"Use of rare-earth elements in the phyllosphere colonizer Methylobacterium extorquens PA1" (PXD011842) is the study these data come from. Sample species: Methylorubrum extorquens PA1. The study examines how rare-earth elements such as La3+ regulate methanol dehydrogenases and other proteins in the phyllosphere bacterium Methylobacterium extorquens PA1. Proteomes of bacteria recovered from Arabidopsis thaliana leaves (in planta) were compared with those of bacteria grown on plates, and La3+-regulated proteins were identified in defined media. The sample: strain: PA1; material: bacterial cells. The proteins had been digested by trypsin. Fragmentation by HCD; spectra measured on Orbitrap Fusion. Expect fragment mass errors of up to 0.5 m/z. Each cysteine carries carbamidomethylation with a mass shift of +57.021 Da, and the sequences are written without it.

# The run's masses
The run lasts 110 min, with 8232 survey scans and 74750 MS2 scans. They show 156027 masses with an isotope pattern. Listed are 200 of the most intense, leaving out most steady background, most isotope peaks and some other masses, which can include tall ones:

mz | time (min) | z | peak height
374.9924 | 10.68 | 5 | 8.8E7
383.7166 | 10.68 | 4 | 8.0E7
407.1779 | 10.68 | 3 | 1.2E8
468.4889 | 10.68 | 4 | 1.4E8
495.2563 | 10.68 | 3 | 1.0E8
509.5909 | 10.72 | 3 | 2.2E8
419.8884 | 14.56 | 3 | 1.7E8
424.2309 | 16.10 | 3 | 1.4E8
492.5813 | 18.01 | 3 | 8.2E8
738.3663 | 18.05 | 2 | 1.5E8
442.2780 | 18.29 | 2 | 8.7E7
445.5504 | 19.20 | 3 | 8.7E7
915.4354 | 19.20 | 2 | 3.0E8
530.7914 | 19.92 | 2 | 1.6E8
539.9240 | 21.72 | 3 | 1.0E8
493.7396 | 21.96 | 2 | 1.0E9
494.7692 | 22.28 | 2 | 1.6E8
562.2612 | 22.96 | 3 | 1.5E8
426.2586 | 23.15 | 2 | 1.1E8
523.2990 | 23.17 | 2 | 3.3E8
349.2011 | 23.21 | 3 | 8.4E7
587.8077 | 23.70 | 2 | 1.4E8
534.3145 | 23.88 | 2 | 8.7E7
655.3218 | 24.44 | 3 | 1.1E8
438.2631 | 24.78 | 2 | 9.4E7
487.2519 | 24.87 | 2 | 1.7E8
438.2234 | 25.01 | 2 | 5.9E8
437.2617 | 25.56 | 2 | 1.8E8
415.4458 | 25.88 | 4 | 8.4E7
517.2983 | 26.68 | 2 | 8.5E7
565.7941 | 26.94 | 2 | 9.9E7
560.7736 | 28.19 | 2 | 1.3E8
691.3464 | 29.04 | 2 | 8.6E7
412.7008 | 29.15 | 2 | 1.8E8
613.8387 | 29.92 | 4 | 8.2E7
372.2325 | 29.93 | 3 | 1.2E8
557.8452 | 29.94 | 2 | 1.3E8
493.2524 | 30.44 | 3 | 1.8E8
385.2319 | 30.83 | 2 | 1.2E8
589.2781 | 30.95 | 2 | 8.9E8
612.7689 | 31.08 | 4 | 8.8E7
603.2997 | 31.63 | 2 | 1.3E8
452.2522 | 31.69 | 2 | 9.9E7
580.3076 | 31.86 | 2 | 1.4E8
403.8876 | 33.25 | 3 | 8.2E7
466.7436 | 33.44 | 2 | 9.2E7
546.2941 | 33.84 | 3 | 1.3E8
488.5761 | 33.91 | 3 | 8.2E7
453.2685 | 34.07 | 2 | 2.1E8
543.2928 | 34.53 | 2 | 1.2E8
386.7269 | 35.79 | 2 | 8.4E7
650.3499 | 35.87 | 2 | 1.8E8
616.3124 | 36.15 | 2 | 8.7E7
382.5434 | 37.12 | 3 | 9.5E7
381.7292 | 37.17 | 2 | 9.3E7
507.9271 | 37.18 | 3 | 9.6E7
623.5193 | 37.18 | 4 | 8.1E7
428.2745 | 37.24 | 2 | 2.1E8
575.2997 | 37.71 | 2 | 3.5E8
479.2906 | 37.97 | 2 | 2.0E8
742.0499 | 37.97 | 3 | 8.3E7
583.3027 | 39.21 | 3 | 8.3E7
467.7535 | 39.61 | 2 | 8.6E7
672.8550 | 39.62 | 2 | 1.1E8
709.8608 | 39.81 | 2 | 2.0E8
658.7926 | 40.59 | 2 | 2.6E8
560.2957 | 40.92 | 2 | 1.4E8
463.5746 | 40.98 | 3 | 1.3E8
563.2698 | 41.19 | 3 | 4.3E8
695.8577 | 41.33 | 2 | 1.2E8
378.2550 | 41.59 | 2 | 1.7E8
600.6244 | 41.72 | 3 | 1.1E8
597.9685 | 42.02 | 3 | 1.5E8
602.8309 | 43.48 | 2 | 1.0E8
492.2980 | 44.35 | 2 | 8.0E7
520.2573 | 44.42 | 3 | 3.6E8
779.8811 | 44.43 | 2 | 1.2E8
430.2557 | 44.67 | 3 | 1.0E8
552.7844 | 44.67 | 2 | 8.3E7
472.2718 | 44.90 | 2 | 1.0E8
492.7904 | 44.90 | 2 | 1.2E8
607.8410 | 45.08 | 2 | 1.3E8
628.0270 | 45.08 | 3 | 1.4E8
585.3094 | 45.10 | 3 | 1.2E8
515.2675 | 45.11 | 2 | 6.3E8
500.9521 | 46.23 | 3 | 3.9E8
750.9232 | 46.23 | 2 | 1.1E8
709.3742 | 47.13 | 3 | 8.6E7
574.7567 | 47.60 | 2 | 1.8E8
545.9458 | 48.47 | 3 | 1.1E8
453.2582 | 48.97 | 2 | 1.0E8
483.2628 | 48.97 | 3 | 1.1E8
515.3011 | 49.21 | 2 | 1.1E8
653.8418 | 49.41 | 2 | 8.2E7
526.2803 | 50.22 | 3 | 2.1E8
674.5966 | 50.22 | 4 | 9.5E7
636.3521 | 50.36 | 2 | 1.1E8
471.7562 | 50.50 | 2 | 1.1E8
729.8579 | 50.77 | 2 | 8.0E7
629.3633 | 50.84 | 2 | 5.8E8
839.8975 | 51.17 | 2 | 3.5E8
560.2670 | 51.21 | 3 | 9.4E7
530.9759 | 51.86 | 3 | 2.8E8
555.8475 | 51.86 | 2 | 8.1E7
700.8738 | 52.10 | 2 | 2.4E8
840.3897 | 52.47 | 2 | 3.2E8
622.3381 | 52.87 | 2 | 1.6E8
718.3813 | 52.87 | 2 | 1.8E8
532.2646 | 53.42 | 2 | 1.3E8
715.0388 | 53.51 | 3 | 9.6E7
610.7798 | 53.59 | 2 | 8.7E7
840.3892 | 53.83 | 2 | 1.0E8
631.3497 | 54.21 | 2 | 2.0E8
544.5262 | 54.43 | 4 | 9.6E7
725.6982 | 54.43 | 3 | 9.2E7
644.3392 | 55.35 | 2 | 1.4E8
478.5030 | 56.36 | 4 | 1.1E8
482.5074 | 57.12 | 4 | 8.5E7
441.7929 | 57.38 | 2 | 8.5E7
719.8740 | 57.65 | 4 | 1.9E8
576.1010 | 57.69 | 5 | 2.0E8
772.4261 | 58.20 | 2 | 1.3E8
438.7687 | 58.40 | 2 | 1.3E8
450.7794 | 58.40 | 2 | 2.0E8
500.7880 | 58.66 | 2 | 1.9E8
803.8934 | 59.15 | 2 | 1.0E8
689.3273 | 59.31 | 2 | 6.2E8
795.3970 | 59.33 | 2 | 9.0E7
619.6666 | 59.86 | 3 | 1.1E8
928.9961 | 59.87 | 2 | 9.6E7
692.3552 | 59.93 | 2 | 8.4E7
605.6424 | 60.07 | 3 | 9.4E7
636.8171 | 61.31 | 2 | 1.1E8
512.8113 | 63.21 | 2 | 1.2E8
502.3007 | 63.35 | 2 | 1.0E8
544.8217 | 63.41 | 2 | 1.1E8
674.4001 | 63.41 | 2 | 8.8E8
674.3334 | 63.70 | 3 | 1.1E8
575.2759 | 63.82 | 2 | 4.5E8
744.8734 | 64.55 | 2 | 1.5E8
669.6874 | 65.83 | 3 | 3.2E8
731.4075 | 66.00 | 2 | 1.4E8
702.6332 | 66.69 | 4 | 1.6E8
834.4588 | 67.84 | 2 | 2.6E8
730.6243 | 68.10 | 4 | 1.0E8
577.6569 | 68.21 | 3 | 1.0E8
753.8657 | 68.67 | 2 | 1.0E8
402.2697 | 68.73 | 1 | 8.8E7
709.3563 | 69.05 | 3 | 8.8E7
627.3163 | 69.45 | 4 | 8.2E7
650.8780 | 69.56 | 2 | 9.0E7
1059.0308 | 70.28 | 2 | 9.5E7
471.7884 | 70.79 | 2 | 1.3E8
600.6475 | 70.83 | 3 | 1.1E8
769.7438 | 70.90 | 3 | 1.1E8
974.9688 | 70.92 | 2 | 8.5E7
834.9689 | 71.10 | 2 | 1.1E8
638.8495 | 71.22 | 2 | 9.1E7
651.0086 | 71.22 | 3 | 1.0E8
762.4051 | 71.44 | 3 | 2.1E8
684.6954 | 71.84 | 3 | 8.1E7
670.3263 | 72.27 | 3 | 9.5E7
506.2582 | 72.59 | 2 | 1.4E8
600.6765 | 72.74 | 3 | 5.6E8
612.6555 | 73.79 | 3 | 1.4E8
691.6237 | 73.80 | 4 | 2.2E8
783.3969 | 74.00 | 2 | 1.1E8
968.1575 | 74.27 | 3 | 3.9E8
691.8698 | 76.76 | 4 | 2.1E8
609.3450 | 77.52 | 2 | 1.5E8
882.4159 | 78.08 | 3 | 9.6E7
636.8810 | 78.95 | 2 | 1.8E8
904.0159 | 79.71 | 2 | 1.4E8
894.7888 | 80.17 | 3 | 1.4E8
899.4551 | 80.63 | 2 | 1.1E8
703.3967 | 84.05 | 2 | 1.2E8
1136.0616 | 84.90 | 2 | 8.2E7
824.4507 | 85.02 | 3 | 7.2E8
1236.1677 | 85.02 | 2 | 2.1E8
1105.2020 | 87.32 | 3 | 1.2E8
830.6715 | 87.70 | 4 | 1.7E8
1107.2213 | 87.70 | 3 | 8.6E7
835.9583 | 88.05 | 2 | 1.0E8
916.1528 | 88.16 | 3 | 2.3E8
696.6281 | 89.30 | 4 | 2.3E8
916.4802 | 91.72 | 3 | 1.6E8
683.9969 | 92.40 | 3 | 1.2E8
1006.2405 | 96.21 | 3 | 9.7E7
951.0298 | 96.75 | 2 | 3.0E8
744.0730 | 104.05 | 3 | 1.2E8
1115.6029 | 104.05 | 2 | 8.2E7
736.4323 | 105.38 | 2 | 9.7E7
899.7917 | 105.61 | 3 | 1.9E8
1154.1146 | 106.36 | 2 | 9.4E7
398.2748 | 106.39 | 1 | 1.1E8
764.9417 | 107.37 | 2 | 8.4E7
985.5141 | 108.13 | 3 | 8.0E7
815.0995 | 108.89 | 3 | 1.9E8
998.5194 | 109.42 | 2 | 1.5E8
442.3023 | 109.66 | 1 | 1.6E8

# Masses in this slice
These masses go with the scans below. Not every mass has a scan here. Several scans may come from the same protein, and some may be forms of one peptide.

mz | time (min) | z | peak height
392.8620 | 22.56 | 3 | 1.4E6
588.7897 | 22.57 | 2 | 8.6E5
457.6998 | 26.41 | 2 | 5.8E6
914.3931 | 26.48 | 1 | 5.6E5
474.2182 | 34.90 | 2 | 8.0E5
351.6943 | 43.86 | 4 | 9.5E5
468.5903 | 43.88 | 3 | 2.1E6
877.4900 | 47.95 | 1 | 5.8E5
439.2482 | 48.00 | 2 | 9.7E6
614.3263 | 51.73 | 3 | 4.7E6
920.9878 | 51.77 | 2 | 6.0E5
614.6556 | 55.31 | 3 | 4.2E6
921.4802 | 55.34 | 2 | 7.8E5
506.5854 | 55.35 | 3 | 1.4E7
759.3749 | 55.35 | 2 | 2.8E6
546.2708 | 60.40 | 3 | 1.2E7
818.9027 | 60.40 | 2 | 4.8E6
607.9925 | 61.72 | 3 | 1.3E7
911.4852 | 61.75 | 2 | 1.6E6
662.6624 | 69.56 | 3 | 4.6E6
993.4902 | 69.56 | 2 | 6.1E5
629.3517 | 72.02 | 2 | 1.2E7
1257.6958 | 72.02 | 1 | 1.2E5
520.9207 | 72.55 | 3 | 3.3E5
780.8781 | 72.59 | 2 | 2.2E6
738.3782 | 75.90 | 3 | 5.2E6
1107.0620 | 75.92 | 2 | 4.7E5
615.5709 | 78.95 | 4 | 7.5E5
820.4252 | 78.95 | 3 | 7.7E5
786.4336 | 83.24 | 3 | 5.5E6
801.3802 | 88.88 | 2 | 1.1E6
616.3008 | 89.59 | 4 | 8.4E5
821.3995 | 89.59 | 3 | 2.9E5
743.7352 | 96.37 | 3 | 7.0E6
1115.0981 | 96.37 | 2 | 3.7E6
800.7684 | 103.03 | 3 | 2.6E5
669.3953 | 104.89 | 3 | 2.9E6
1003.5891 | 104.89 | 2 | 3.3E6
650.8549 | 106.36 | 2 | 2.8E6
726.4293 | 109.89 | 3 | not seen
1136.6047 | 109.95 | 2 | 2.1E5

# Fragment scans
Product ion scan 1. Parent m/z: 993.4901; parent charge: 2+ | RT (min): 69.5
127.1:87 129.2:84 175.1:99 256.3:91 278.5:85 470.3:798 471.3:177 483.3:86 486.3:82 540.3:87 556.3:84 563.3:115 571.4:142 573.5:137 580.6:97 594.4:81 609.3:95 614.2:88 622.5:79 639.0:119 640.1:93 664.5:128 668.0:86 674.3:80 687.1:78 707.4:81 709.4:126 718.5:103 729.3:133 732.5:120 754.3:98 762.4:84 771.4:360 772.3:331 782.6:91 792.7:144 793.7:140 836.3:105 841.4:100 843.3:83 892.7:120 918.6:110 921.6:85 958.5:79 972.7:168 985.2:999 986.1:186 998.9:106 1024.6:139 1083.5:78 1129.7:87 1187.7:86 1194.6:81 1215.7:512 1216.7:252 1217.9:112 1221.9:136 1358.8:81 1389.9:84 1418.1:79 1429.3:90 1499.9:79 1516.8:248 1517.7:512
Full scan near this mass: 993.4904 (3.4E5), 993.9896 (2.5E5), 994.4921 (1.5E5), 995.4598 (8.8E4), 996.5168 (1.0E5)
Match: RVVDEGDFFEIQAAYAR (very high, 99%)
Protein: Propionyl-CoA carboxylase beta chain (BK022_03445, A0A1S1P9U8, Methylorubrum extorquens)
Annotation: 129.2 (a1+); 175.1 (y1+); 256.3 (b2+); 470.3 (b4+); 471.3 (b4+ iso1); 571.4 (a5+); 718.5 (b12++); 754.3 (b7-NH3+); 771.4 (b7+); 921.6 (y8+); 1194.6 (b10+); 1215.7 (y10+); 1216.7 (y10+ iso1); 1516.8 (y13+)

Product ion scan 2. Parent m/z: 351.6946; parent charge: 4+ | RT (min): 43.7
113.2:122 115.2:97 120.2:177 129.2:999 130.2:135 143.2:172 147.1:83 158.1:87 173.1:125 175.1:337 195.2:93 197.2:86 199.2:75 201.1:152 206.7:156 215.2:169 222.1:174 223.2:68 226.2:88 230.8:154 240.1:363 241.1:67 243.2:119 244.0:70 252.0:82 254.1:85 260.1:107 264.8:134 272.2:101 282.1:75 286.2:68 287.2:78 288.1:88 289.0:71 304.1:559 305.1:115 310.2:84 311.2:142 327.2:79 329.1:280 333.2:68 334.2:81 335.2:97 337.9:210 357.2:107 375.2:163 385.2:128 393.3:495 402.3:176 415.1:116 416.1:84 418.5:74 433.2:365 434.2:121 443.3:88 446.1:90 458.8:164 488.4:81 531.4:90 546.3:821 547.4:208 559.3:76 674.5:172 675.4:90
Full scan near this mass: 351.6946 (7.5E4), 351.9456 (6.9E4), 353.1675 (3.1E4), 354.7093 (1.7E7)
Match: MKDILEKLEER (very high, 99%)
Protein: Propionyl-CoA carboxylase beta chain (BK022_03445, A0A1S1P9U8, Methylorubrum extorquens)
Annotation: 158.1 (y1-NH3+); 175.1 (y1+); 260.1 (b2+); 286.2 (y2-H2O+); 304.1 (y2+); 337.9 (y5++); 375.2 (b3+); 393.3 (y6-H2O++); 402.3 (y6++); 433.2 (y3+); 434.2 (y3+ iso1); 458.8 (y7++); 546.3 (y4+); 547.4 (y4+ iso1)

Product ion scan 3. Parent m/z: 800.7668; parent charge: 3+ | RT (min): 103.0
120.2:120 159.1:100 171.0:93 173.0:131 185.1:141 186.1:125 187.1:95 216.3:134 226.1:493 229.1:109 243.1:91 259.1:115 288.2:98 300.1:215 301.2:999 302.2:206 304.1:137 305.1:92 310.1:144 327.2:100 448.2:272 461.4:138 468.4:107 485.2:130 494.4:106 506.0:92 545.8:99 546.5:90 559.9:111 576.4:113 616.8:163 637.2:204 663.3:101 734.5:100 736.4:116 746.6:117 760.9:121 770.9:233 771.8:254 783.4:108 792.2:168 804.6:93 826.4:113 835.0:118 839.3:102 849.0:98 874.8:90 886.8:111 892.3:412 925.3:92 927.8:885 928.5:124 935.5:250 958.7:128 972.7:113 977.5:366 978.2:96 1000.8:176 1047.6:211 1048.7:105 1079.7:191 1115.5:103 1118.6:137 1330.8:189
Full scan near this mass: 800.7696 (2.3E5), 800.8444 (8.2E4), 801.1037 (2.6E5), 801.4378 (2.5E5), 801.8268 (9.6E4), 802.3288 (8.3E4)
Match: [Carbamyl]-TVGFVANQPLVLAGVLDSDASRK (high, 90%)
Protein: Propionyl-CoA carboxylase beta chain (BK022_03445, A0A1S1P9U8, Methylorubrum extorquens)
Annotation: 120.2 (Imm-F); 226.1 (b2-H2O+); 301.2 (b3+); 448.2 (b4+); 461.4 (y4+); 559.9 (y11++); 576.4 (y5+); 616.8 (y12++); 663.3 (y6+); 746.6 (b15-H2O++); 770.9 (y15++); 835.0 (y16++); 892.3 (y17++); 927.8 (y18++); 977.5 (y19++); 1047.6 (y10+); 1048.7 (y10+ iso1); 1118.6 (y11+); 1330.8 (y13+)

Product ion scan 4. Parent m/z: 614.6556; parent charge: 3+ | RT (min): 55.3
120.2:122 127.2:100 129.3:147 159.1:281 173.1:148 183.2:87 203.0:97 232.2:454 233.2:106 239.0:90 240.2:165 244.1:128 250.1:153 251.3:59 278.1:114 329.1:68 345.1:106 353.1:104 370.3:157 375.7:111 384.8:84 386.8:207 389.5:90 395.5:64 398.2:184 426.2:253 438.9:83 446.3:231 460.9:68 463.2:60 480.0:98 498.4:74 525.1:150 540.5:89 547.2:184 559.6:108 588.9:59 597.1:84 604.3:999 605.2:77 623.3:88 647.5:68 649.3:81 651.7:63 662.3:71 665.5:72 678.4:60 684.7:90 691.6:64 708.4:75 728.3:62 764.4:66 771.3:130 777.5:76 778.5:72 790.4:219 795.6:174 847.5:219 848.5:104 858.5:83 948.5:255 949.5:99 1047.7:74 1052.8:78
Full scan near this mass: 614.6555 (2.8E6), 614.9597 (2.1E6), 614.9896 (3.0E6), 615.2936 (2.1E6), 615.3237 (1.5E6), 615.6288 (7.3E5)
Match: QKIPGDGVVTGWGTVN[Deamidated]GR (very high, 98%)
Protein: Propionyl-CoA carboxylase beta chain (BK022_03445, A0A1S1P9U8, Methylorubrum extorquens)
Annotation: 129.3 (b2++); 159.1 (Imm-W); 232.2 (y2+); 240.2 (b2-NH3+); 329.1 (y3-H2O+); 370.3 (b3+); 398.2 (b8++); 438.9 (b9-H2O++); 446.3 (y4+); 498.4 (b10++); 547.2 (y5+); 604.3 (y6+); 605.2 (y6+ iso1); 678.4 (b7-H2O+); 777.5 (b8-H2O+); 790.4 (y7+); 795.6 (b8+); 847.5 (y8+); 848.5 (y8+ iso1); 948.5 (y9+); 949.5 (y9+ iso1); 1047.7 (y10+); 1052.8 (b11+)

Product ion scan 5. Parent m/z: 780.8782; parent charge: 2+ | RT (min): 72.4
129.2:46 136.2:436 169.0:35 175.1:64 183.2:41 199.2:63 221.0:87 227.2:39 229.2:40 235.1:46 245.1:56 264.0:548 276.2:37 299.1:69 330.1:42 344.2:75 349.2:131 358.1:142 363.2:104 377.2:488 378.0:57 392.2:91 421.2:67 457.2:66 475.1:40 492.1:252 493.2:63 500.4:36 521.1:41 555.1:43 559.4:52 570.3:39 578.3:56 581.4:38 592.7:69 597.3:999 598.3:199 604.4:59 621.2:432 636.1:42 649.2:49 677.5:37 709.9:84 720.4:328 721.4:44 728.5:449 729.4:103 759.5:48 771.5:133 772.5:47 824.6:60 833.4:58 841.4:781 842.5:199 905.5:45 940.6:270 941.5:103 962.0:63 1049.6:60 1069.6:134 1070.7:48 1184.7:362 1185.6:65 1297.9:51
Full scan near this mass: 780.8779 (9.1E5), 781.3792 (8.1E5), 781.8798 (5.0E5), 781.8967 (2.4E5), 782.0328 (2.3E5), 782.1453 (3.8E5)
Match: [Carbamyl]-GYIDEVIMPHSTR (high, 85%)
Protein: Propionyl-CoA carboxylase beta chain (BK022_03445, A0A1S1P9U8, Methylorubrum extorquens)
Annotation: 136.2 (Imm-Y); 175.1 (y1+); 264.0 (b2+); 276.2 (y2+); 349.2 (a3+); 363.2 (y3+); 377.2 (b3+); 378.0 (b3+ iso1); 421.2 (y7++); 492.1 (b4+); 493.2 (b4+ iso1); 500.4 (y4+); 597.3 (y5+); 598.3 (y5+ iso1); 621.2 (b5+); 720.4 (b6+); 721.4 (b6+ iso1); 728.5 (y6+); 729.4 (y6+ iso1); 833.4 (b7+); 841.4 (y7+); 842.5 (y7+ iso1); 940.6 (y8+); 941.5 (y8+ iso1); 1069.6 (y9+); 1070.7 (y9+ iso1); 1184.7 (y10+); 1185.6 (y10+ iso1)

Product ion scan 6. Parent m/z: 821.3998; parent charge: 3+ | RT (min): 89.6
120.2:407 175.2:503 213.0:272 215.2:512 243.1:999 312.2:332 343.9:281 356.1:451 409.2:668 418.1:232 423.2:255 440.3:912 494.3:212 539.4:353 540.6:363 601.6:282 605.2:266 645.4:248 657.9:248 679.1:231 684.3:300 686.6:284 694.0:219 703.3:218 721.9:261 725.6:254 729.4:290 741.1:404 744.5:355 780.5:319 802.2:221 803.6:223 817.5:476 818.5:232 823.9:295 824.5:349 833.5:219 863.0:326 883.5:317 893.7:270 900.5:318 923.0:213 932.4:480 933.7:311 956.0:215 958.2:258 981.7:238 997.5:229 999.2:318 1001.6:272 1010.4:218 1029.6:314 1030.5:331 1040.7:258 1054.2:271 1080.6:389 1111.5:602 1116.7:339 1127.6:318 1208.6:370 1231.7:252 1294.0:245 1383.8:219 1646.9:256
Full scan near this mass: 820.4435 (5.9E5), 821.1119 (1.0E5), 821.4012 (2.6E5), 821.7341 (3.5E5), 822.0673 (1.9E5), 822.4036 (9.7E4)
Match: IELLLDHGSFEEFDMFVQHR (very high, 99%)
Protein: Propionyl-CoA carboxylase beta chain (BK022_03445, A0A1S1P9U8, Methylorubrum extorquens)
Annotation: 120.2 (Imm-F); 175.2 (y1+); 215.2 (a2+); 243.1 (b2+); 312.2 (y2+); 343.9 (y5++); 356.1 (b3+); 418.1 (b7++); 423.2 (y3-NH3+); 440.3 (y3+); 539.4 (y4+); 540.6 (y8++); 686.6 (y5+); 703.3 (y17+++); 741.1 (y18+++); 817.5 (y6+); 818.5 (y6+ iso1); 823.9 (b14++); 883.5 (y14++); 932.4 (y7+); 997.5 (y16++); 1054.2 (y17++); 1208.6 (y9+); 1383.8 (b12+)

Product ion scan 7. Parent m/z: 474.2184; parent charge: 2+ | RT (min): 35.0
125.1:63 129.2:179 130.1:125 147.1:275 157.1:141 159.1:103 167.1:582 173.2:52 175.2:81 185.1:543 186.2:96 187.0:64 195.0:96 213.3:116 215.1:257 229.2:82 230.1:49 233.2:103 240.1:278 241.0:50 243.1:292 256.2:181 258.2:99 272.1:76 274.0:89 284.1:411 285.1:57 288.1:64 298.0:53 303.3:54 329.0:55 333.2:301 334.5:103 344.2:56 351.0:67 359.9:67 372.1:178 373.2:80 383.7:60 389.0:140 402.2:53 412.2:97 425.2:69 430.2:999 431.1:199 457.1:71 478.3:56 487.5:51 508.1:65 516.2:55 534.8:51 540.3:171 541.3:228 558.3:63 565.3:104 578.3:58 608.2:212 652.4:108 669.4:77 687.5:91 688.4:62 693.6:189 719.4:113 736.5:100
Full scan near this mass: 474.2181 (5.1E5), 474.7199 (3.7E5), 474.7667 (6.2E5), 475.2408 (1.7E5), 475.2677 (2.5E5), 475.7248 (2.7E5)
Match: EMEQPWK (high, 95%)
Protein: Propionyl-CoA carboxylase beta chain (BK022_03445, A0A1S1P9U8, Methylorubrum extorquens)
Annotation: 129.2 (y1-H2O+); 147.1 (y1+); 159.1 (Imm-W); 233.2 (a2+); 243.1 (b2-H2O+); 333.2 (y2+); 344.2 (y5++); 372.1 (b3-H2O+); 412.2 (y3-H2O+); 430.2 (y3+); 431.1 (y3+ iso1); 541.3 (y4-NH3+); 558.3 (y4+); 669.4 (y5-H2O+); 687.5 (y5+)

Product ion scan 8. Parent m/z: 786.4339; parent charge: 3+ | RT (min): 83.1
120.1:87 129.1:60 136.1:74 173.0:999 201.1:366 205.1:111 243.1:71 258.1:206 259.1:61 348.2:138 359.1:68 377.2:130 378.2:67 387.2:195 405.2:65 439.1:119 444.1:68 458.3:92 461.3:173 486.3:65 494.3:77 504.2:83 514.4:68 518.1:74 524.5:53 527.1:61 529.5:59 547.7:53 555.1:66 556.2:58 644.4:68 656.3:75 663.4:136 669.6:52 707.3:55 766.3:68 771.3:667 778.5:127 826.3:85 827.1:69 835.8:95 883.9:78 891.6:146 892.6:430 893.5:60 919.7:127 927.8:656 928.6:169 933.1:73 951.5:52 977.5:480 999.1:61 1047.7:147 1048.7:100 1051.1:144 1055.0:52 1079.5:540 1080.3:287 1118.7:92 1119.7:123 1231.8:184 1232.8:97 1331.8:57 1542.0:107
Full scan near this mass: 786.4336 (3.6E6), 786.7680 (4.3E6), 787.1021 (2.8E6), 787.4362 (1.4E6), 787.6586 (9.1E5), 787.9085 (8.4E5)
Relative to scan 3, the neutral mass is about 43.00 Da lighter. The peaks in common include that scan's y4+, y6+, y10+, y11+, y15++, y18++ and y19++. Moved by the same mass: scan 3's b3+ to 258.1, b4+ to 405.2.
Match: TVGFVANQPLVLAGVLDSDASRK (very high, 99%)
Protein: Propionyl-CoA carboxylase beta chain (BK022_03445, A0A1S1P9U8, Methylorubrum extorquens)
Annotation: 120.1 (Imm-F); 129.1 (y1-H2O+); 173.0 (a2+); 201.1 (b2+); 258.1 (b3+); 405.2 (b4+); 461.3 (y4+); 486.3 (b5-H2O+); 524.5 (y10++); 555.1 (b11-H2O++); 663.4 (y6+); 771.3 (y15++); 778.5 (y7+); 826.3 (y16-H2O++); 891.6 (y8+); 927.8 (y18++); 977.5 (y19++); 1047.7 (y10+); 1048.7 (y10+ iso1); 1079.5 (y21++); 1118.7 (y11+); 1119.7 (y22-H2O++); 1231.8 (y12+); 1232.8 (y12+ iso1)

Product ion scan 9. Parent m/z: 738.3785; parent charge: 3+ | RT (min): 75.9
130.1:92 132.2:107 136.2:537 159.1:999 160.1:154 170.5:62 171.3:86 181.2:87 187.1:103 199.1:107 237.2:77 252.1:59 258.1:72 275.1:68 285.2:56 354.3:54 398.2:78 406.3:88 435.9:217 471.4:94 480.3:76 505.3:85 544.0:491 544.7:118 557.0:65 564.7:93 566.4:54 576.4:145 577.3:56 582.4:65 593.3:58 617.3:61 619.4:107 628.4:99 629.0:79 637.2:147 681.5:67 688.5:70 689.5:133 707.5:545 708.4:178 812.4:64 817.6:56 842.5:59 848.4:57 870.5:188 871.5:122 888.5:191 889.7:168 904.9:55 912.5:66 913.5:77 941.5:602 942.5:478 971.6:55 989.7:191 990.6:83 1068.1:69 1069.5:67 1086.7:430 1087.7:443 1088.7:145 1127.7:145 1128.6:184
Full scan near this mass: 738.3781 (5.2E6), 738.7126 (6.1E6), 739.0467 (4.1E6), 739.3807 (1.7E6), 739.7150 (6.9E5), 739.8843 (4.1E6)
Match: HVGADLNYAWPTAQIAVMGAK (very high, 99%)
Protein: Propionyl-CoA carboxylase beta chain (BK022_03445, A0A1S1P9U8, Methylorubrum extorquens)
Annotation: 130.1 (y1-NH3+); 136.2 (Imm-Y); 159.1 (Imm-W); 237.2 (b2+); 275.1 (y3+); 354.3 (b7++); 406.3 (y4+); 435.9 (b8++); 471.4 (b9++); 480.3 (b5+); 505.3 (y5+); 544.0 (y11++); 564.7 (b10++); 576.4 (y6+); 577.3 (y6+ iso1); 593.3 (b6+); 637.2 (y12++); 689.5 (y7+); 707.5 (b7+); 708.4 (b7+ iso1); 817.6 (y8+); 842.5 (a8+); 870.5 (b8+); 888.5 (y9+); 913.5 (a9+); 941.5 (b9+); 971.6 (y10-H2O+); 989.7 (y10+); 990.6 (y10+ iso1); 1086.7 (y11+); 1127.7 (b10+)

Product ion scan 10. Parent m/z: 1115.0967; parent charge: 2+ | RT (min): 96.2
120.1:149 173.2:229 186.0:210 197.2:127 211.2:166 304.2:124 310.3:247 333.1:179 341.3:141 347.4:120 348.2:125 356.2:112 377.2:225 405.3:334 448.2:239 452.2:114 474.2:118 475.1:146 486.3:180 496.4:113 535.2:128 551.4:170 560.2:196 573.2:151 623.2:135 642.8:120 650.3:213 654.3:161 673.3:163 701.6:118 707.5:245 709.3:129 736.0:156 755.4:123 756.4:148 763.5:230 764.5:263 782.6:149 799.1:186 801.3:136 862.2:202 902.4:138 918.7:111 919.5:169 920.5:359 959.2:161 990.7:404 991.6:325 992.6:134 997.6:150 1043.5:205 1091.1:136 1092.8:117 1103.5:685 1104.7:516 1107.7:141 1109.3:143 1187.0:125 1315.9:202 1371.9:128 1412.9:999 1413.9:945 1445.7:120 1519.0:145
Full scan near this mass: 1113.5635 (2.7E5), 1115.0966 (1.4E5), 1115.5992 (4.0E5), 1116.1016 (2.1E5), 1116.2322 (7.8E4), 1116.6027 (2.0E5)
Against scan 8, this peptide measures about 128.10 Da lighter. Recurring here: scan 8's b4+. Shifted by that mass: scan 8's y4+ to 333.1 (y3+ here), y6+ to 535.2 (y5+ here), y7+ to 650.3 (y6+ here), y8+ to 763.5 (y7+ here), y10+ to 919.5 (y9+ here).
Match: TVGFVANQPLVLAGVLDSDASR (very high, 99%)
Protein: Propionyl-CoA carboxylase beta chain (BK022_03445, A0A1S1P9U8, Methylorubrum extorquens)
Annotation: 120.1 (Imm-F); 173.2 (a2+); 333.1 (y3+); 377.2 (a4+); 405.3 (b4+); 448.2 (y4+); 486.3 (b5-H2O+); 535.2 (y5+); 650.3 (y6+); 763.5 (y7+); 919.5 (y9+); 990.7 (y10+); 991.6 (y10+ iso1); 1103.5 (y11+); 1104.7 (y11+ iso1); 1315.9 (y13+); 1412.9 (y14+); 1413.9 (y14+ iso1)

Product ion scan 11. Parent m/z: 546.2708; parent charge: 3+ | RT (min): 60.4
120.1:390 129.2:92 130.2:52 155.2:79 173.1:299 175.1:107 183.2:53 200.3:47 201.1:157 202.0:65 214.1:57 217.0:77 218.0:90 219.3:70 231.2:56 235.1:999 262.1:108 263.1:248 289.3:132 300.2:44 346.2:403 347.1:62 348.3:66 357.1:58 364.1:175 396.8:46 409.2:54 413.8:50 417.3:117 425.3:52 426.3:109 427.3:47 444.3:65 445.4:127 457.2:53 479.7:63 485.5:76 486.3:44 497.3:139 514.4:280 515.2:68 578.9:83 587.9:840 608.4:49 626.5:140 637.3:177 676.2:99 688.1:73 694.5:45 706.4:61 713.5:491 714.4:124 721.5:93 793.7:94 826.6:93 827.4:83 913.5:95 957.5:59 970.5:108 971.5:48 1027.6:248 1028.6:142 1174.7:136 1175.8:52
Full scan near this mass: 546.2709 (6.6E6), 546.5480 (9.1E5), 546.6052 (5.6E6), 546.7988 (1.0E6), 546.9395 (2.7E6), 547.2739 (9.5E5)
Match: DFTVFGGSLSEAHAAK (very high, 99%)
Protein: Propionyl-CoA carboxylase beta chain (BK022_03445, A0A1S1P9U8, Methylorubrum extorquens)
Annotation: 120.1 (Imm-F); 129.2 (y1-H2O+); 201.1 (y2-NH3+); 235.1 (a2+); 263.1 (b2+); 289.3 (y3+); 346.2 (b3-H2O+); 364.1 (b3+); 413.8 (y8++); 426.3 (y4+); 445.4 (b4-H2O+); 497.3 (y5+); 514.4 (y11++); 578.9 (y12-H2O++); 587.9 (y12++); 608.4 (y6-H2O+); 626.5 (y6+); 637.3 (y13++); 688.1 (y14++); 706.4 (b7-H2O+); 713.5 (y7+); 714.4 (y7+ iso1); 826.6 (y8+); 913.5 (y9+); 970.5 (y10+); 971.5 (y10+ iso1); 1027.6 (y11+); 1028.6 (y11+ iso1); 1174.7 (y12+); 1175.8 (y12+ iso1)

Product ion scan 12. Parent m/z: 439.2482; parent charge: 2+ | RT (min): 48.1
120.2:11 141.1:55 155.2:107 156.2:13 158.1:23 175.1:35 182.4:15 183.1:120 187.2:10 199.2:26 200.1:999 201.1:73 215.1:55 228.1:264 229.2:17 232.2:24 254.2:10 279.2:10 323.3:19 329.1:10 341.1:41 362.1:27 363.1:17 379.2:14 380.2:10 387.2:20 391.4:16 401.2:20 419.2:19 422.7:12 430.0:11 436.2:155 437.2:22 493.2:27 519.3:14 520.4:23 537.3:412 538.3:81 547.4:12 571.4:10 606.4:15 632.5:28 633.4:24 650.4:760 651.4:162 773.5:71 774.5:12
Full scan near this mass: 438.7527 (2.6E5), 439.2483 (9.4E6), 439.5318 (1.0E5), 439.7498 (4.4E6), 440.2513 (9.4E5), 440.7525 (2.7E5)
Match: NIITGFGR (very high, 99%)
Protein: Propionyl-CoA carboxylase beta chain (BK022_03445, A0A1S1P9U8, Methylorubrum extorquens)
Annotation: 158.1 (y1-NH3+); 175.1 (y1+); 200.1 (a2+); 215.1 (y2-NH3+); 228.1 (b2+); 232.2 (y2+); 341.1 (b3+); 362.1 (y3-NH3+); 436.2 (y4+); 437.2 (y4+ iso1); 520.4 (y5-NH3+); 537.3 (y5+); 538.3 (y5+ iso1); 632.5 (y6-H2O+); 650.4 (y6+); 651.4 (y6+ iso1)

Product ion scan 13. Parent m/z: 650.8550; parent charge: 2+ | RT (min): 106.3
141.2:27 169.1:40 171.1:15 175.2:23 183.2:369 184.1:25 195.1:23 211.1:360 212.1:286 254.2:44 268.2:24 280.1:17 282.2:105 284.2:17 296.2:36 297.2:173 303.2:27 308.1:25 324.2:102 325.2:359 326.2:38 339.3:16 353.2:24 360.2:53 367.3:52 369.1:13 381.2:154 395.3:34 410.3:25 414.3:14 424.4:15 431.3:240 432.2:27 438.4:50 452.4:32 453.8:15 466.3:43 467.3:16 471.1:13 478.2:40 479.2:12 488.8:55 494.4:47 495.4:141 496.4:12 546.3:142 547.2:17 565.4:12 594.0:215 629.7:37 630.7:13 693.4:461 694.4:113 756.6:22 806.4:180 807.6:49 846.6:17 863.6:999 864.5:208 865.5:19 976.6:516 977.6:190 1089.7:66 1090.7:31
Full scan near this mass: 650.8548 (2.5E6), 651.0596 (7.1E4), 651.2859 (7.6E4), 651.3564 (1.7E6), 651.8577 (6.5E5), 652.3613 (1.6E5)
Match: [Carbamyl]-APIIGIFDAGGAR (high, 85%)
Protein: Propionyl-CoA carboxylase beta chain (BK022_03445, A0A1S1P9U8, Methylorubrum extorquens)
Annotation: 175.2 (y1+); 195.1 (b2-NH3+); 297.2 (a3+); 303.2 (y3+); 325.2 (b3+); 360.2 (y4+); 410.3 (a4+); 431.3 (y5+); 438.4 (b4+); 488.8 (y10++); 495.4 (b5+); 496.4 (b5+ iso1); 546.3 (y6+); 547.2 (y6+ iso1); 594.0 (y12++); 693.4 (y7+); 694.4 (y7+ iso1); 806.4 (y8+); 807.6 (y8+ iso1); 863.6 (y9+); 864.5 (y9+ iso1); 976.6 (y10+); 977.6 (y10+ iso1); 1089.7 (y11+); 1090.7 (y11+ iso1)

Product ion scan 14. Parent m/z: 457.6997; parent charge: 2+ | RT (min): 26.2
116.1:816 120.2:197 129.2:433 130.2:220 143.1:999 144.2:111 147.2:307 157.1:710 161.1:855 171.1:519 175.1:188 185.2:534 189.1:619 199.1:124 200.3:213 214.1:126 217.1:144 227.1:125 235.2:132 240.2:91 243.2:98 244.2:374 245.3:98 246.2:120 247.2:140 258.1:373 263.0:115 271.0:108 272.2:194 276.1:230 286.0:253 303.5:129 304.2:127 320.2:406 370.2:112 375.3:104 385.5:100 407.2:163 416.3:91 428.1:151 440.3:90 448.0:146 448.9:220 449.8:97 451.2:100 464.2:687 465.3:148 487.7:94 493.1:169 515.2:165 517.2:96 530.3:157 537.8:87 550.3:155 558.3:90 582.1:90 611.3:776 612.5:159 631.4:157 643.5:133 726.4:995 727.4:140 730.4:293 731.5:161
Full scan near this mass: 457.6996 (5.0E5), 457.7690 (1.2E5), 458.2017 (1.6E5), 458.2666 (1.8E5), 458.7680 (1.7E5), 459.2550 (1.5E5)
Match: STDFGMEK (very high, 99%)
Protein: Propionyl-CoA carboxylase beta chain (BK022_03445, A0A1S1P9U8, Methylorubrum extorquens)
Annotation: 120.2 (Imm-F); 129.2 (y1-H2O+); 147.2 (y1+); 161.1 (a2+); 171.1 (b2-H2O+); 189.1 (b2+); 276.1 (a3+ or y2+); 286.0 (b3-H2O+); 407.2 (y3+); 448.9 (precursor-H2O++); 451.2 (b4+); 464.2 (y4+); 465.3 (y4+ iso1); 611.3 (y5+); 612.5 (y5+ iso1); 726.4 (y6+); 727.4 (y6+ iso1)

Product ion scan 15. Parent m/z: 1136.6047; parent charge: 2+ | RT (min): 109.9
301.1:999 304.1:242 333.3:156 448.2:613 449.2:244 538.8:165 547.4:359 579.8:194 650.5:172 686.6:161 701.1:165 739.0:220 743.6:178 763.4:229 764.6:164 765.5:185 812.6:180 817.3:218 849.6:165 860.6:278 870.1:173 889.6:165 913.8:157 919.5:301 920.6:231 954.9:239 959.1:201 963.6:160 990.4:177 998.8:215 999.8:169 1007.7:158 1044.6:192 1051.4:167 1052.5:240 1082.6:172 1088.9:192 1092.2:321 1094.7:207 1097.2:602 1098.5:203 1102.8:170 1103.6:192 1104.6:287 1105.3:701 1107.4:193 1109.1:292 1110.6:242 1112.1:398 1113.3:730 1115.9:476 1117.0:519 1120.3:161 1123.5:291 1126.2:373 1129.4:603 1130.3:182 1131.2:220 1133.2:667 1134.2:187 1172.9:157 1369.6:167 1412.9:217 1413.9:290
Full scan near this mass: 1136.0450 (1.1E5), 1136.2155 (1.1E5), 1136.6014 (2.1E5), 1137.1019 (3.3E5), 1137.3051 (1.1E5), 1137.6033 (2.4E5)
Match: [Carbamyl]-TVGFVANQPLVLAGVLDSDASR (low, 40%)
Protein: Propionyl-CoA carboxylase beta chain (BK022_03445, A0A1S1P9U8, Methylorubrum extorquens), if the peptide is right
Annotation: 301.1 (b3+); 333.3 (y3+); 448.2 (y4+ or b4+); 547.4 (b5+); 650.5 (y6+); 763.4 (y7+); 860.6 (b8+); 919.5 (y9+); 990.4 (y10+); 1052.5 (b10-H2O+); 1103.6 (y11+); 1412.9 (y14+)

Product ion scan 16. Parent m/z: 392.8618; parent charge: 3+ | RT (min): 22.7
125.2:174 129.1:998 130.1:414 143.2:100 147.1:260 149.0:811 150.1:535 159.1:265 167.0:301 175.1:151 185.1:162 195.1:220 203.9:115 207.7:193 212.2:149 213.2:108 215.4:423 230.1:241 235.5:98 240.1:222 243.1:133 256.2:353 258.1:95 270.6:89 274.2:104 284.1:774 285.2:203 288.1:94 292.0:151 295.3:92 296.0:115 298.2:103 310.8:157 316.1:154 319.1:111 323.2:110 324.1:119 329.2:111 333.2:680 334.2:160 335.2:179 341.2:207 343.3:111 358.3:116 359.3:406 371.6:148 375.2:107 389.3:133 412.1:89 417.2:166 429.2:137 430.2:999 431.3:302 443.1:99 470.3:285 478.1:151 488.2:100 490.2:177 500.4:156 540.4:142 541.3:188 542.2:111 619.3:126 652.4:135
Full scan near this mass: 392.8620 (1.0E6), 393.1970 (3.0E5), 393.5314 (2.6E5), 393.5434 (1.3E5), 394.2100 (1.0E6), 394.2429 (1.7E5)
Relative to scan 7, the neutral mass is about 229.14 Da heavier. Shared peaks include that scan's y1+, y2+ and y3+.
Match: TKEMEQPWK (very high, 99%)
Protein: Propionyl-CoA carboxylase beta chain (BK022_03445, A0A1S1P9U8, Methylorubrum extorquens)
Annotation: 129.1 (y1-H2O+); 147.1 (y1+); 159.1 (Imm-W); 167.0 (y2++); 230.1 (b2+); 333.2 (y2+); 341.2 (b3-H2O+); 359.3 (b3+ or y8+++); 430.2 (y3+); 431.3 (y3+ iso1); 490.2 (b4+); 619.3 (b5+)

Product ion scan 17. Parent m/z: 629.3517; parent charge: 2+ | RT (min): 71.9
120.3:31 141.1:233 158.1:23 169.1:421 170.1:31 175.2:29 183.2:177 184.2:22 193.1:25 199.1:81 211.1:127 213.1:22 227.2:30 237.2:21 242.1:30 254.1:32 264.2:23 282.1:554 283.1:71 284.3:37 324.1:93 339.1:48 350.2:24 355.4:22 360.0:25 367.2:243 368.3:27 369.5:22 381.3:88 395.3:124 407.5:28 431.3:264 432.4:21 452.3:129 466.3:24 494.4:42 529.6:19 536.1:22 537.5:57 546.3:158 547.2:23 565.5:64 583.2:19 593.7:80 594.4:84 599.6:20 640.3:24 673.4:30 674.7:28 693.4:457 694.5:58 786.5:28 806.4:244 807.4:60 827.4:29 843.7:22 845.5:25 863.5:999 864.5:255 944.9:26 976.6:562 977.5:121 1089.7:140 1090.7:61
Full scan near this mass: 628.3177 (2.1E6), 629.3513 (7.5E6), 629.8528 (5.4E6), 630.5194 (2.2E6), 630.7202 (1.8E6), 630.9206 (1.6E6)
Against scan 13, this peptide measures about 43.01 Da lighter. The peaks in common include scan 13's y5+, y6+, y7+, y8+, y9+, y10+, y11+ and y12++. Moved by the same mass: that scan's b3+ to 282.1, b4+ to 395.3, b5+ to 452.3.
Match: APIIGIFDAGGAR (very high, 99%)
Protein: Propionyl-CoA carboxylase beta chain (BK022_03445, A0A1S1P9U8, Methylorubrum extorquens)
Annotation: 141.1 (a2+); 158.1 (y1-NH3+); 169.1 (b2+); 175.2 (y1+); 264.2 (b3-H2O+); 282.1 (b3+); 367.2 (a4+); 395.3 (b4+); 431.3 (y5+); 452.3 (b5+); 546.3 (y6+); 547.2 (y6+ iso1); 565.5 (b6+); 593.7 (y12++); 693.4 (y7+); 806.4 (y8+); 807.4 (y8+ iso1); 827.4 (b8+); 845.5 (y9-H2O+); 863.5 (y9+); 864.5 (y9+ iso1); 976.6 (y10+); 977.5 (y10+ iso1); 1089.7 (y11+); 1090.7 (y11+ iso1)

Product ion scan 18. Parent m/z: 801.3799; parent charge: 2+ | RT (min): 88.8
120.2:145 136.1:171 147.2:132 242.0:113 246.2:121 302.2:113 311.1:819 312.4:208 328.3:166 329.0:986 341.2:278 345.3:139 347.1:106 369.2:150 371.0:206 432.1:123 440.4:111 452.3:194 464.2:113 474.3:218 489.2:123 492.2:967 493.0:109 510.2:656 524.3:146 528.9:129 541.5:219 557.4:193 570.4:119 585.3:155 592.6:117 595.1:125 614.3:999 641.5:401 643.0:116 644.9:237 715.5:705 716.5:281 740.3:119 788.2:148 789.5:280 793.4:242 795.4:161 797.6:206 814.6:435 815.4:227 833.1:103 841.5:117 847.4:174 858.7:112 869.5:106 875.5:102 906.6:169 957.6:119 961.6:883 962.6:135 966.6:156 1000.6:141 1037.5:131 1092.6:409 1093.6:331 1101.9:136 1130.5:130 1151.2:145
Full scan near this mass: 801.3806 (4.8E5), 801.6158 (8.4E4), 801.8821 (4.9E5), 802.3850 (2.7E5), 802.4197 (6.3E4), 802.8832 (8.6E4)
Match: [Carbamyl]-DTSYMFVTGPDVVK (high, 90%)
Protein: Propionyl-CoA carboxylase beta chain (BK022_03445, A0A1S1P9U8, Methylorubrum extorquens)
Annotation: 120.2 (Imm-F); 136.1 (Imm-Y); 147.2 (y1+); 246.2 (y2+); 328.3 (y3-NH3+); 345.3 (y3+); 347.1 (b3+); 492.2 (b4-H2O+); 493.0 (b4-H2O+ iso1); 510.2 (b4+); 557.4 (y5+); 614.3 (y6+); 715.5 (y7+); 716.5 (y7+ iso1); 814.6 (y8+); 815.4 (y8+ iso1); 869.5 (b7-H2O+); 961.6 (y9+); 962.6 (y9+ iso1); 1092.6 (y10+); 1093.6 (y10+ iso1)

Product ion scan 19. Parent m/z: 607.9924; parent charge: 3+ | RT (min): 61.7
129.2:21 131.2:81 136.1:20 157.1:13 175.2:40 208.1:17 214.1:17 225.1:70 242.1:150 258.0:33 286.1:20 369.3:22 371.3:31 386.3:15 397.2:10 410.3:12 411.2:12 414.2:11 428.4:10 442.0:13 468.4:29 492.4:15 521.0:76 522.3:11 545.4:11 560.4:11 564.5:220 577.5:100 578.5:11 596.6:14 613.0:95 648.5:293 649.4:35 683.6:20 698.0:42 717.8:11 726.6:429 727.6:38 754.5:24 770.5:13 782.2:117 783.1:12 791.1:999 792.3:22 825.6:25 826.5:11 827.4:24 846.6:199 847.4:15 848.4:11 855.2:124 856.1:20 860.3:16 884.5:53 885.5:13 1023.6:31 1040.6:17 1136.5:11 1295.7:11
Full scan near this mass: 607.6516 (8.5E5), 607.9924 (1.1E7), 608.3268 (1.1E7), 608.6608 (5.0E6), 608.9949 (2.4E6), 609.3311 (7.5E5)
Match: IQEGVAALGGYGEVFRR (very high, 99%)
Protein: Propionyl-CoA carboxylase beta chain (BK022_03445, A0A1S1P9U8, Methylorubrum extorquens)
Annotation: 175.2 (y1+); 225.1 (b2-NH3+); 242.1 (b2+); 371.3 (b3+); 521.0 (y9++); 564.5 (y16-H2O+++); 577.5 (y10++ or y4+); 613.0 (y11++); 648.5 (y12++); 698.0 (y13++); 726.6 (y14++); 782.2 (y15-H2O++ or b8+); 791.1 (y15++); 855.2 (y16++); 1023.6 (y9-NH3+)

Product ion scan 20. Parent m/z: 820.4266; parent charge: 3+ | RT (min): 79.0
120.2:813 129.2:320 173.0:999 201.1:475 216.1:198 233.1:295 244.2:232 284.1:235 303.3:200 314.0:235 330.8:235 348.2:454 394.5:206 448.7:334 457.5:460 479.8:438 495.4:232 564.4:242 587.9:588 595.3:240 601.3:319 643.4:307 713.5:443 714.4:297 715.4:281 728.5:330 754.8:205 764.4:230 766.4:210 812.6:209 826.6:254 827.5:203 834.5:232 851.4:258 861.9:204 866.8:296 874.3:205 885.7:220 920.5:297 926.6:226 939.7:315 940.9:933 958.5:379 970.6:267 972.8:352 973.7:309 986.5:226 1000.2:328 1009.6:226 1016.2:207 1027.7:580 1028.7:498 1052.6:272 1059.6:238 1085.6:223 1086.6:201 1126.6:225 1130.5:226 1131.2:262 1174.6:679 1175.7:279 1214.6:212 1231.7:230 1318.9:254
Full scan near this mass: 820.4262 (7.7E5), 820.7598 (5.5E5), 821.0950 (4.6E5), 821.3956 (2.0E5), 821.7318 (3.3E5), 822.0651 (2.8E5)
Against scan 11, the neutral mass is about 822.47 Da heavier. The peaks in common include scan 11's y7+, y8+, y10+, y12+ and y12++. Shifted by that mass: scan 11's b2+ to 1085.6 (b9+ here).
Match: TVFLFSKDFTVFGGSLSEAHAAK (very high, 99%)
Protein: Propionyl-CoA carboxylase beta chain (BK022_03445, A0A1S1P9U8, Methylorubrum extorquens)
Annotation: 120.2 (Imm-F); 129.2 (y1-H2O+); 173.0 (a2+); 201.1 (b2+); 314.0 (y6++); 348.2 (b3+); 457.5 (y9++); 587.9 (y12++); 643.4 (b11++); 713.5 (y7+); 826.6 (y8+); 920.5 (b8-H2O+); 926.6 (y18++); 970.6 (y10+); 1000.2 (y19++); 1085.6 (b9+); 1130.5 (y21++); 1174.6 (y12+); 1175.7 (y12+ iso1)

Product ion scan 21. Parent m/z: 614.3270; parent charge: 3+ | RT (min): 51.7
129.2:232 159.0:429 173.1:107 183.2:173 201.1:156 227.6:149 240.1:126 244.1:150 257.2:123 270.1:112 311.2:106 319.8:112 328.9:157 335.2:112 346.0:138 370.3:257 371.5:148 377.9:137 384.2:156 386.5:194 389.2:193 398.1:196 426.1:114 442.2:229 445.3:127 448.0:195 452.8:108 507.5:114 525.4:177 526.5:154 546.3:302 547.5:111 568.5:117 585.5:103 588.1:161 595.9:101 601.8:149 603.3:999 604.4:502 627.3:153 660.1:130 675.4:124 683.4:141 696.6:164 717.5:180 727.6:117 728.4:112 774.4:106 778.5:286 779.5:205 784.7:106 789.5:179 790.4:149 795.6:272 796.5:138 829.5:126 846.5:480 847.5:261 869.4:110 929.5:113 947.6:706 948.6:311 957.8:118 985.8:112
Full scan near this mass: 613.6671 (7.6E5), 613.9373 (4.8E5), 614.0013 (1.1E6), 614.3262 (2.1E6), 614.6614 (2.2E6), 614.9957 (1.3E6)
Against scan 4, this peptide measures about 0.99 Da lighter. Shared peaks include that scan's b2++, b3+ and b8+.
Match: QKIPGDGVVTGWGTVNGR (very high, 99%)
Protein: Propionyl-CoA carboxylase beta chain (BK022_03445, A0A1S1P9U8, Methylorubrum extorquens)
Annotation: 129.2 (b2++); 159.0 (Imm-W); 257.2 (b2+); 370.3 (b3+); 445.3 (y4+); 448.0 (b9++); 546.3 (y5+); 547.5 (y5+ iso1); 601.8 (y12++); 603.3 (y6+); 604.4 (y6+ iso1); 789.5 (y7+); 795.6 (b8+); 796.5 (b8+ iso1); 829.5 (y8-NH3+); 846.5 (y8+); 847.5 (y8+ iso1); 947.6 (y9+); 948.6 (y9+ iso1)

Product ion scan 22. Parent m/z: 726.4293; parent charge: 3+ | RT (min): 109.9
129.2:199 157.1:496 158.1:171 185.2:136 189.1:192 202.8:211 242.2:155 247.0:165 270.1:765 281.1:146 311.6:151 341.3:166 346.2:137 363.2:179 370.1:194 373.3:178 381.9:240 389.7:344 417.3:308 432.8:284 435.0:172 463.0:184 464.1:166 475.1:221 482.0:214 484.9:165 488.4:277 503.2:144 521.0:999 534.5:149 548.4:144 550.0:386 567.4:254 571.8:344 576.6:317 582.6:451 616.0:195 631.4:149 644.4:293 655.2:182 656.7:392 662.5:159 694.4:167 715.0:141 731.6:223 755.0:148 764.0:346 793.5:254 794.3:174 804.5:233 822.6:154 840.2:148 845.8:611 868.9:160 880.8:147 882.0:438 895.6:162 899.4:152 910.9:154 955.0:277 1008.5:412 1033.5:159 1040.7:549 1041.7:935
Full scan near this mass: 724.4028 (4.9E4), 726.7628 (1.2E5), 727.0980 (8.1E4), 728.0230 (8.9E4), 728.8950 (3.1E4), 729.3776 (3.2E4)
Match: [Carbamyl]-LLFAYSQATVPLVTIITRK (high, 85%)
Protein: Propionyl-CoA carboxylase beta chain (BK022_03445, A0A1S1P9U8, Methylorubrum extorquens)
Annotation: 129.2 (a1+ or y1-H2O+); 157.1 (b1+); 202.8 (y3++); 242.2 (a2+); 270.1 (b2+); 417.3 (b3+); 488.4 (b4+); 521.0 (y9++); 656.7 (y12++); 715.0 (b13-H2O++); 731.6 (y6+); 764.0 (y14++); 845.8 (y15++); 1040.7 (y9+)

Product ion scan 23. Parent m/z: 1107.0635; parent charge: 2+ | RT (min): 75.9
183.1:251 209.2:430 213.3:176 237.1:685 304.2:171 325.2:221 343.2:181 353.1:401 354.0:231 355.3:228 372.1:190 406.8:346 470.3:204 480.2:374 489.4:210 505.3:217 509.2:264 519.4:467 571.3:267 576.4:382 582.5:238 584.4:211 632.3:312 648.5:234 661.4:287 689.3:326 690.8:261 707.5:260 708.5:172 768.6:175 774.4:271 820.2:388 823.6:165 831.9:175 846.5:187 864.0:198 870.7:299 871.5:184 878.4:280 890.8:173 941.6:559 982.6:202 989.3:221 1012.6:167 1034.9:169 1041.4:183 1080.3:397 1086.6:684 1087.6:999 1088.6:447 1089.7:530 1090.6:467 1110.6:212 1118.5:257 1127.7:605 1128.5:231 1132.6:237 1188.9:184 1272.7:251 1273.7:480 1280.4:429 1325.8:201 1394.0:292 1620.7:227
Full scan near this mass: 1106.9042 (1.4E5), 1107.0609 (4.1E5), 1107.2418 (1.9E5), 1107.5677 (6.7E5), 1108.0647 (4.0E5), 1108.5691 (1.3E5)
Same neutral mass as scan 9, at another charge and at about the same time. Recurring here: scan 9's b5+, b7+, b9+, b10+, y5+, y6+, y7+ and y11+.
Match: HVGADLNYAWPTAQIAVMGAK (very high, 99%)
Protein: Propionyl-CoA carboxylase beta chain (BK022_03445, A0A1S1P9U8, Methylorubrum extorquens)
Annotation: 209.2 (a2+); 237.1 (b2+); 480.2 (b5+); 505.3 (y5+); 576.4 (y6+); 689.3 (y7+); 707.5 (b7+); 941.6 (b9+); 989.3 (y19++ or y10+); 1086.6 (y11+); 1110.6 (b10-NH3+); 1127.7 (b10+); 1128.5 (b10+ iso1); 1272.7 (y12+); 1325.8 (b12+ or y13-H2O+); 1620.7 (y15+)

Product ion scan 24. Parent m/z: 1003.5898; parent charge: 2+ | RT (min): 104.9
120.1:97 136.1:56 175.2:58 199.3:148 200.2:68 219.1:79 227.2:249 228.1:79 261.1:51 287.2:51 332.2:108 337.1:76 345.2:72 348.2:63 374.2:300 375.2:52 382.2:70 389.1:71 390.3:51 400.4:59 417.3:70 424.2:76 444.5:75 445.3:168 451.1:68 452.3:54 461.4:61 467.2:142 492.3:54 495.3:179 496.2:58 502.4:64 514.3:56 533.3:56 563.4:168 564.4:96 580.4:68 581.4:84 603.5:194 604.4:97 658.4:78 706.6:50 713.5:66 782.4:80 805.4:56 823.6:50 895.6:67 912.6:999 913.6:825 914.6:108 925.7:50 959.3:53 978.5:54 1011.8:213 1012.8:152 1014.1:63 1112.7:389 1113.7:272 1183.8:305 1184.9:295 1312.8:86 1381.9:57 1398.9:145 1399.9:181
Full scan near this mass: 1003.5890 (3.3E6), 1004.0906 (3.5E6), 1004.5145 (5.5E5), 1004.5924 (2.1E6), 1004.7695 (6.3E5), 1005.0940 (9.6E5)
Match: LLFAYSQATVPLVTIITR (very high, 99%)
Protein: Propionyl-CoA carboxylase beta chain (BK022_03445, A0A1S1P9U8, Methylorubrum extorquens)
Annotation: 120.1 (Imm-F); 136.1 (Imm-Y); 175.2 (y1+); 199.3 (a2+); 227.2 (b2+); 374.2 (b3+); 375.2 (b3+ iso1); 417.3 (a4+); 445.3 (b4+); 502.4 (y4+); 580.4 (a5+); 603.5 (y5+); 604.4 (y5+ iso1); 805.4 (b7-H2O+); 895.6 (y8-NH3+); 912.6 (y8+); 978.5 (b9-NH3+); 1011.8 (y9+); 1012.8 (y9+ iso1); 1112.7 (y10+); 1113.7 (y10+ iso1); 1183.8 (y11+); 1381.9 (y13-NH3+); 1398.9 (y13+)

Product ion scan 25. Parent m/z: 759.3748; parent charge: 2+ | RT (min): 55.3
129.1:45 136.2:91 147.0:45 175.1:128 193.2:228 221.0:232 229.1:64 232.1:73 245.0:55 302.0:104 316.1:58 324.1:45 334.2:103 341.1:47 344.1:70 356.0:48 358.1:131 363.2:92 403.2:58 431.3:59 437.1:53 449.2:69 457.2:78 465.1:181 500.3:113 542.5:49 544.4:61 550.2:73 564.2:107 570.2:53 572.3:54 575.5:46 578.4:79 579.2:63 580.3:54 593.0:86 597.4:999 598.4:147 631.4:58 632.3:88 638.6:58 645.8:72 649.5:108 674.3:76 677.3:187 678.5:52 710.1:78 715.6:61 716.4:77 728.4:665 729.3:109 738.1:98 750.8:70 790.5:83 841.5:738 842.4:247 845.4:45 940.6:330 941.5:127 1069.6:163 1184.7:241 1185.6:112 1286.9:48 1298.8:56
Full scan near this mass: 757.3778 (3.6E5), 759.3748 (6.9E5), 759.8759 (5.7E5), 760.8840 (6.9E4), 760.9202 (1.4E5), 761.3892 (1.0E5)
Compared with scan 5, this peptide measures about 43.01 Da lighter. The peaks in common include scan 5's y3+, y4+, y5+, y6+, y7+, y8+, y9+ and y10+. Moved by the same mass: scan 5's b2+ to 221.0, b3+ to 334.2, b4+ to 449.2, b6+ to 677.3, b7+ to 790.5.
Match: GYIDEVIMPHSTR (very high, 99%)
Protein: Propionyl-CoA carboxylase beta chain (BK022_03445, A0A1S1P9U8, Methylorubrum extorquens)
Annotation: 136.2 (Imm-Y); 175.1 (y1+); 193.2 (a2+); 221.0 (b2+); 316.1 (b3-H2O+); 334.2 (b3+); 363.2 (y3+); 431.3 (b4-H2O+); 449.2 (b4+); 500.3 (y4+); 550.2 (a5+); 593.0 (y10++); 597.4 (y5+); 598.4 (y5+ iso1); 649.5 (y11++); 677.3 (b6+); 678.5 (b6+ iso1); 728.4 (y6+); 729.3 (y6+ iso1); 790.5 (b7+); 841.5 (y7+); 842.4 (y7+ iso1); 940.6 (y8+); 941.5 (y8+ iso1); 1069.6 (y9+); 1184.7 (y10+); 1185.6 (y10+ iso1)

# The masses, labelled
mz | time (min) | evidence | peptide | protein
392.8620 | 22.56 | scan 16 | TKEMEQPWK | Propionyl-CoA carboxylase beta chain (A0A1S1P9U8)
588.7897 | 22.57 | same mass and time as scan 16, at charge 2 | TKEMEQPWK | Propionyl-CoA carboxylase beta chain (A0A1S1P9U8)
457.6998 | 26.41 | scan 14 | STDFGMEK | Propionyl-CoA carboxylase beta chain (A0A1S1P9U8)
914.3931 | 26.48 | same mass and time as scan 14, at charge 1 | STDFGMEK | Propionyl-CoA carboxylase beta chain (A0A1S1P9U8)
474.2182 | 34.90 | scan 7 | EMEQPWK | Propionyl-CoA carboxylase beta chain (A0A1S1P9U8)
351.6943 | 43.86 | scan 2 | MKDILEKLEER | Propionyl-CoA carboxylase beta chain (A0A1S1P9U8)
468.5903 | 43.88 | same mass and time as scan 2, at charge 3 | MKDILEKLEER | Propionyl-CoA carboxylase beta chain (A0A1S1P9U8)
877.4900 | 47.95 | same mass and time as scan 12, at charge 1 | NIITGFGR | Propionyl-CoA carboxylase beta chain (A0A1S1P9U8)
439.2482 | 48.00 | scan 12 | NIITGFGR | Propionyl-CoA carboxylase beta chain (A0A1S1P9U8)
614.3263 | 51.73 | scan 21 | QKIPGDGVVTGWGTVNGR | Propionyl-CoA carboxylase beta chain (A0A1S1P9U8)
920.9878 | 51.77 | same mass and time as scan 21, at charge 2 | QKIPGDGVVTGWGTVNGR | Propionyl-CoA carboxylase beta chain (A0A1S1P9U8)
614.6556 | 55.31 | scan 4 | QKIPGDGVVTGWGTVN[Deamidated]GR | Propionyl-CoA carboxylase beta chain (A0A1S1P9U8)
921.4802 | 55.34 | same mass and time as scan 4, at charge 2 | QKIPGDGVVTGWGTVN[Deamidated]GR | Propionyl-CoA carboxylase beta chain (A0A1S1P9U8)
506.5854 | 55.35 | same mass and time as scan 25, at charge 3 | GYIDEVIMPHSTR | Propionyl-CoA carboxylase beta chain (A0A1S1P9U8)
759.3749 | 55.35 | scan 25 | GYIDEVIMPHSTR | Propionyl-CoA carboxylase beta chain (A0A1S1P9U8)
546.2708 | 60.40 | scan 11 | DFTVFGGSLSEAHAAK | Propionyl-CoA carboxylase beta chain (A0A1S1P9U8)
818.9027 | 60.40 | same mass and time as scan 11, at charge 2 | DFTVFGGSLSEAHAAK | Propionyl-CoA carboxylase beta chain (A0A1S1P9U8)
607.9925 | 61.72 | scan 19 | IQEGVAALGGYGEVFRR | Propionyl-CoA carboxylase beta chain (A0A1S1P9U8)
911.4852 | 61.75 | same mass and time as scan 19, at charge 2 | IQEGVAALGGYGEVFRR | Propionyl-CoA carboxylase beta chain (A0A1S1P9U8)
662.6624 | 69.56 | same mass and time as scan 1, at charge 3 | RVVDEGDFFEIQAAYAR | Propionyl-CoA carboxylase beta chain (A0A1S1P9U8)
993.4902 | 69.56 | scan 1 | RVVDEGDFFEIQAAYAR | Propionyl-CoA carboxylase beta chain (A0A1S1P9U8)
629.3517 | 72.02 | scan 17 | APIIGIFDAGGAR | Propionyl-CoA carboxylase beta chain (A0A1S1P9U8)
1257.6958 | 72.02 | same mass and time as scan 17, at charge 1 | APIIGIFDAGGAR | Propionyl-CoA carboxylase beta chain (A0A1S1P9U8)
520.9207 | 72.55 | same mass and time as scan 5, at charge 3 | [Carbamyl]-GYIDEVIMPHSTR | Propionyl-CoA carboxylase beta chain (A0A1S1P9U8)
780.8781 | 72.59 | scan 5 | [Carbamyl]-GYIDEVIMPHSTR | Propionyl-CoA carboxylase beta chain (A0A1S1P9U8)
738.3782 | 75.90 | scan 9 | HVGADLNYAWPTAQIAVMGAK | Propionyl-CoA carboxylase beta chain (A0A1S1P9U8)
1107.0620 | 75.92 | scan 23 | HVGADLNYAWPTAQIAVMGAK | Propionyl-CoA carboxylase beta chain (A0A1S1P9U8)
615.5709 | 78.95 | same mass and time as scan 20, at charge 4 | TVFLFSKDFTVFGGSLSEAHAAK | Propionyl-CoA carboxylase beta chain (A0A1S1P9U8)
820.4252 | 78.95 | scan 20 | TVFLFSKDFTVFGGSLSEAHAAK | Propionyl-CoA carboxylase beta chain (A0A1S1P9U8)
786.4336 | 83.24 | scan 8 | TVGFVANQPLVLAGVLDSDASRK | Propionyl-CoA carboxylase beta chain (A0A1S1P9U8)
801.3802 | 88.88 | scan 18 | [Carbamyl]-DTSYMFVTGPDVVK | Propionyl-CoA carboxylase beta chain (A0A1S1P9U8)
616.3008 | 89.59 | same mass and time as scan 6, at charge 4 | IELLLDHGSFEEFDMFVQHR | Propionyl-CoA carboxylase beta chain (A0A1S1P9U8)
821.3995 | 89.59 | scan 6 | IELLLDHGSFEEFDMFVQHR | Propionyl-CoA carboxylase beta chain (A0A1S1P9U8)
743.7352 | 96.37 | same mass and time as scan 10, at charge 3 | TVGFVANQPLVLAGVLDSDASR | Propionyl-CoA carboxylase beta chain (A0A1S1P9U8)
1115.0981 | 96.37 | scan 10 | TVGFVANQPLVLAGVLDSDASR | Propionyl-CoA carboxylase beta chain (A0A1S1P9U8)
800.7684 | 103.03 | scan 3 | [Carbamyl]-TVGFVANQPLVLAGVLDSDASRK | Propionyl-CoA carboxylase beta chain (A0A1S1P9U8)
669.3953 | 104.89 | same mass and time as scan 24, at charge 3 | LLFAYSQATVPLVTIITR | Propionyl-CoA carboxylase beta chain (A0A1S1P9U8)
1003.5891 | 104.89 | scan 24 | LLFAYSQATVPLVTIITR | Propionyl-CoA carboxylase beta chain (A0A1S1P9U8)
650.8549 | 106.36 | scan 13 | [Carbamyl]-APIIGIFDAGGAR | Propionyl-CoA carboxylase beta chain (A0A1S1P9U8)
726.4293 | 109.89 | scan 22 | [Carbamyl]-LLFAYSQATVPLVTIITRK | Propionyl-CoA carboxylase beta chain (A0A1S1P9U8)
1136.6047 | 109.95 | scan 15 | [Carbamyl]-TVGFVANQPLVLAGVLDSDASR (only a guess) | Propionyl-CoA carboxylase beta chain (A0A1S1P9U8), if the peptide is right

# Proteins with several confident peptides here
- Scans 1, 2, 3, 4, 5, 6, 7, 8, 9, 10, 11, 12, 13, 14, 16, 17, 18, 19, 20, 21, 22, 23, 24 and 25: 19 peptides of Propionyl-CoA carboxylase beta chain (BK022_03445, A0A1S1P9U8, Methylorubrum extorquens). These scans cover residues 1-11, 39-107, 120-149, 186-199, 289-313, 318-340, 382-400, 413-433, 471-483 and 495-503 of its 510 residues. Scan 15 may belong here too.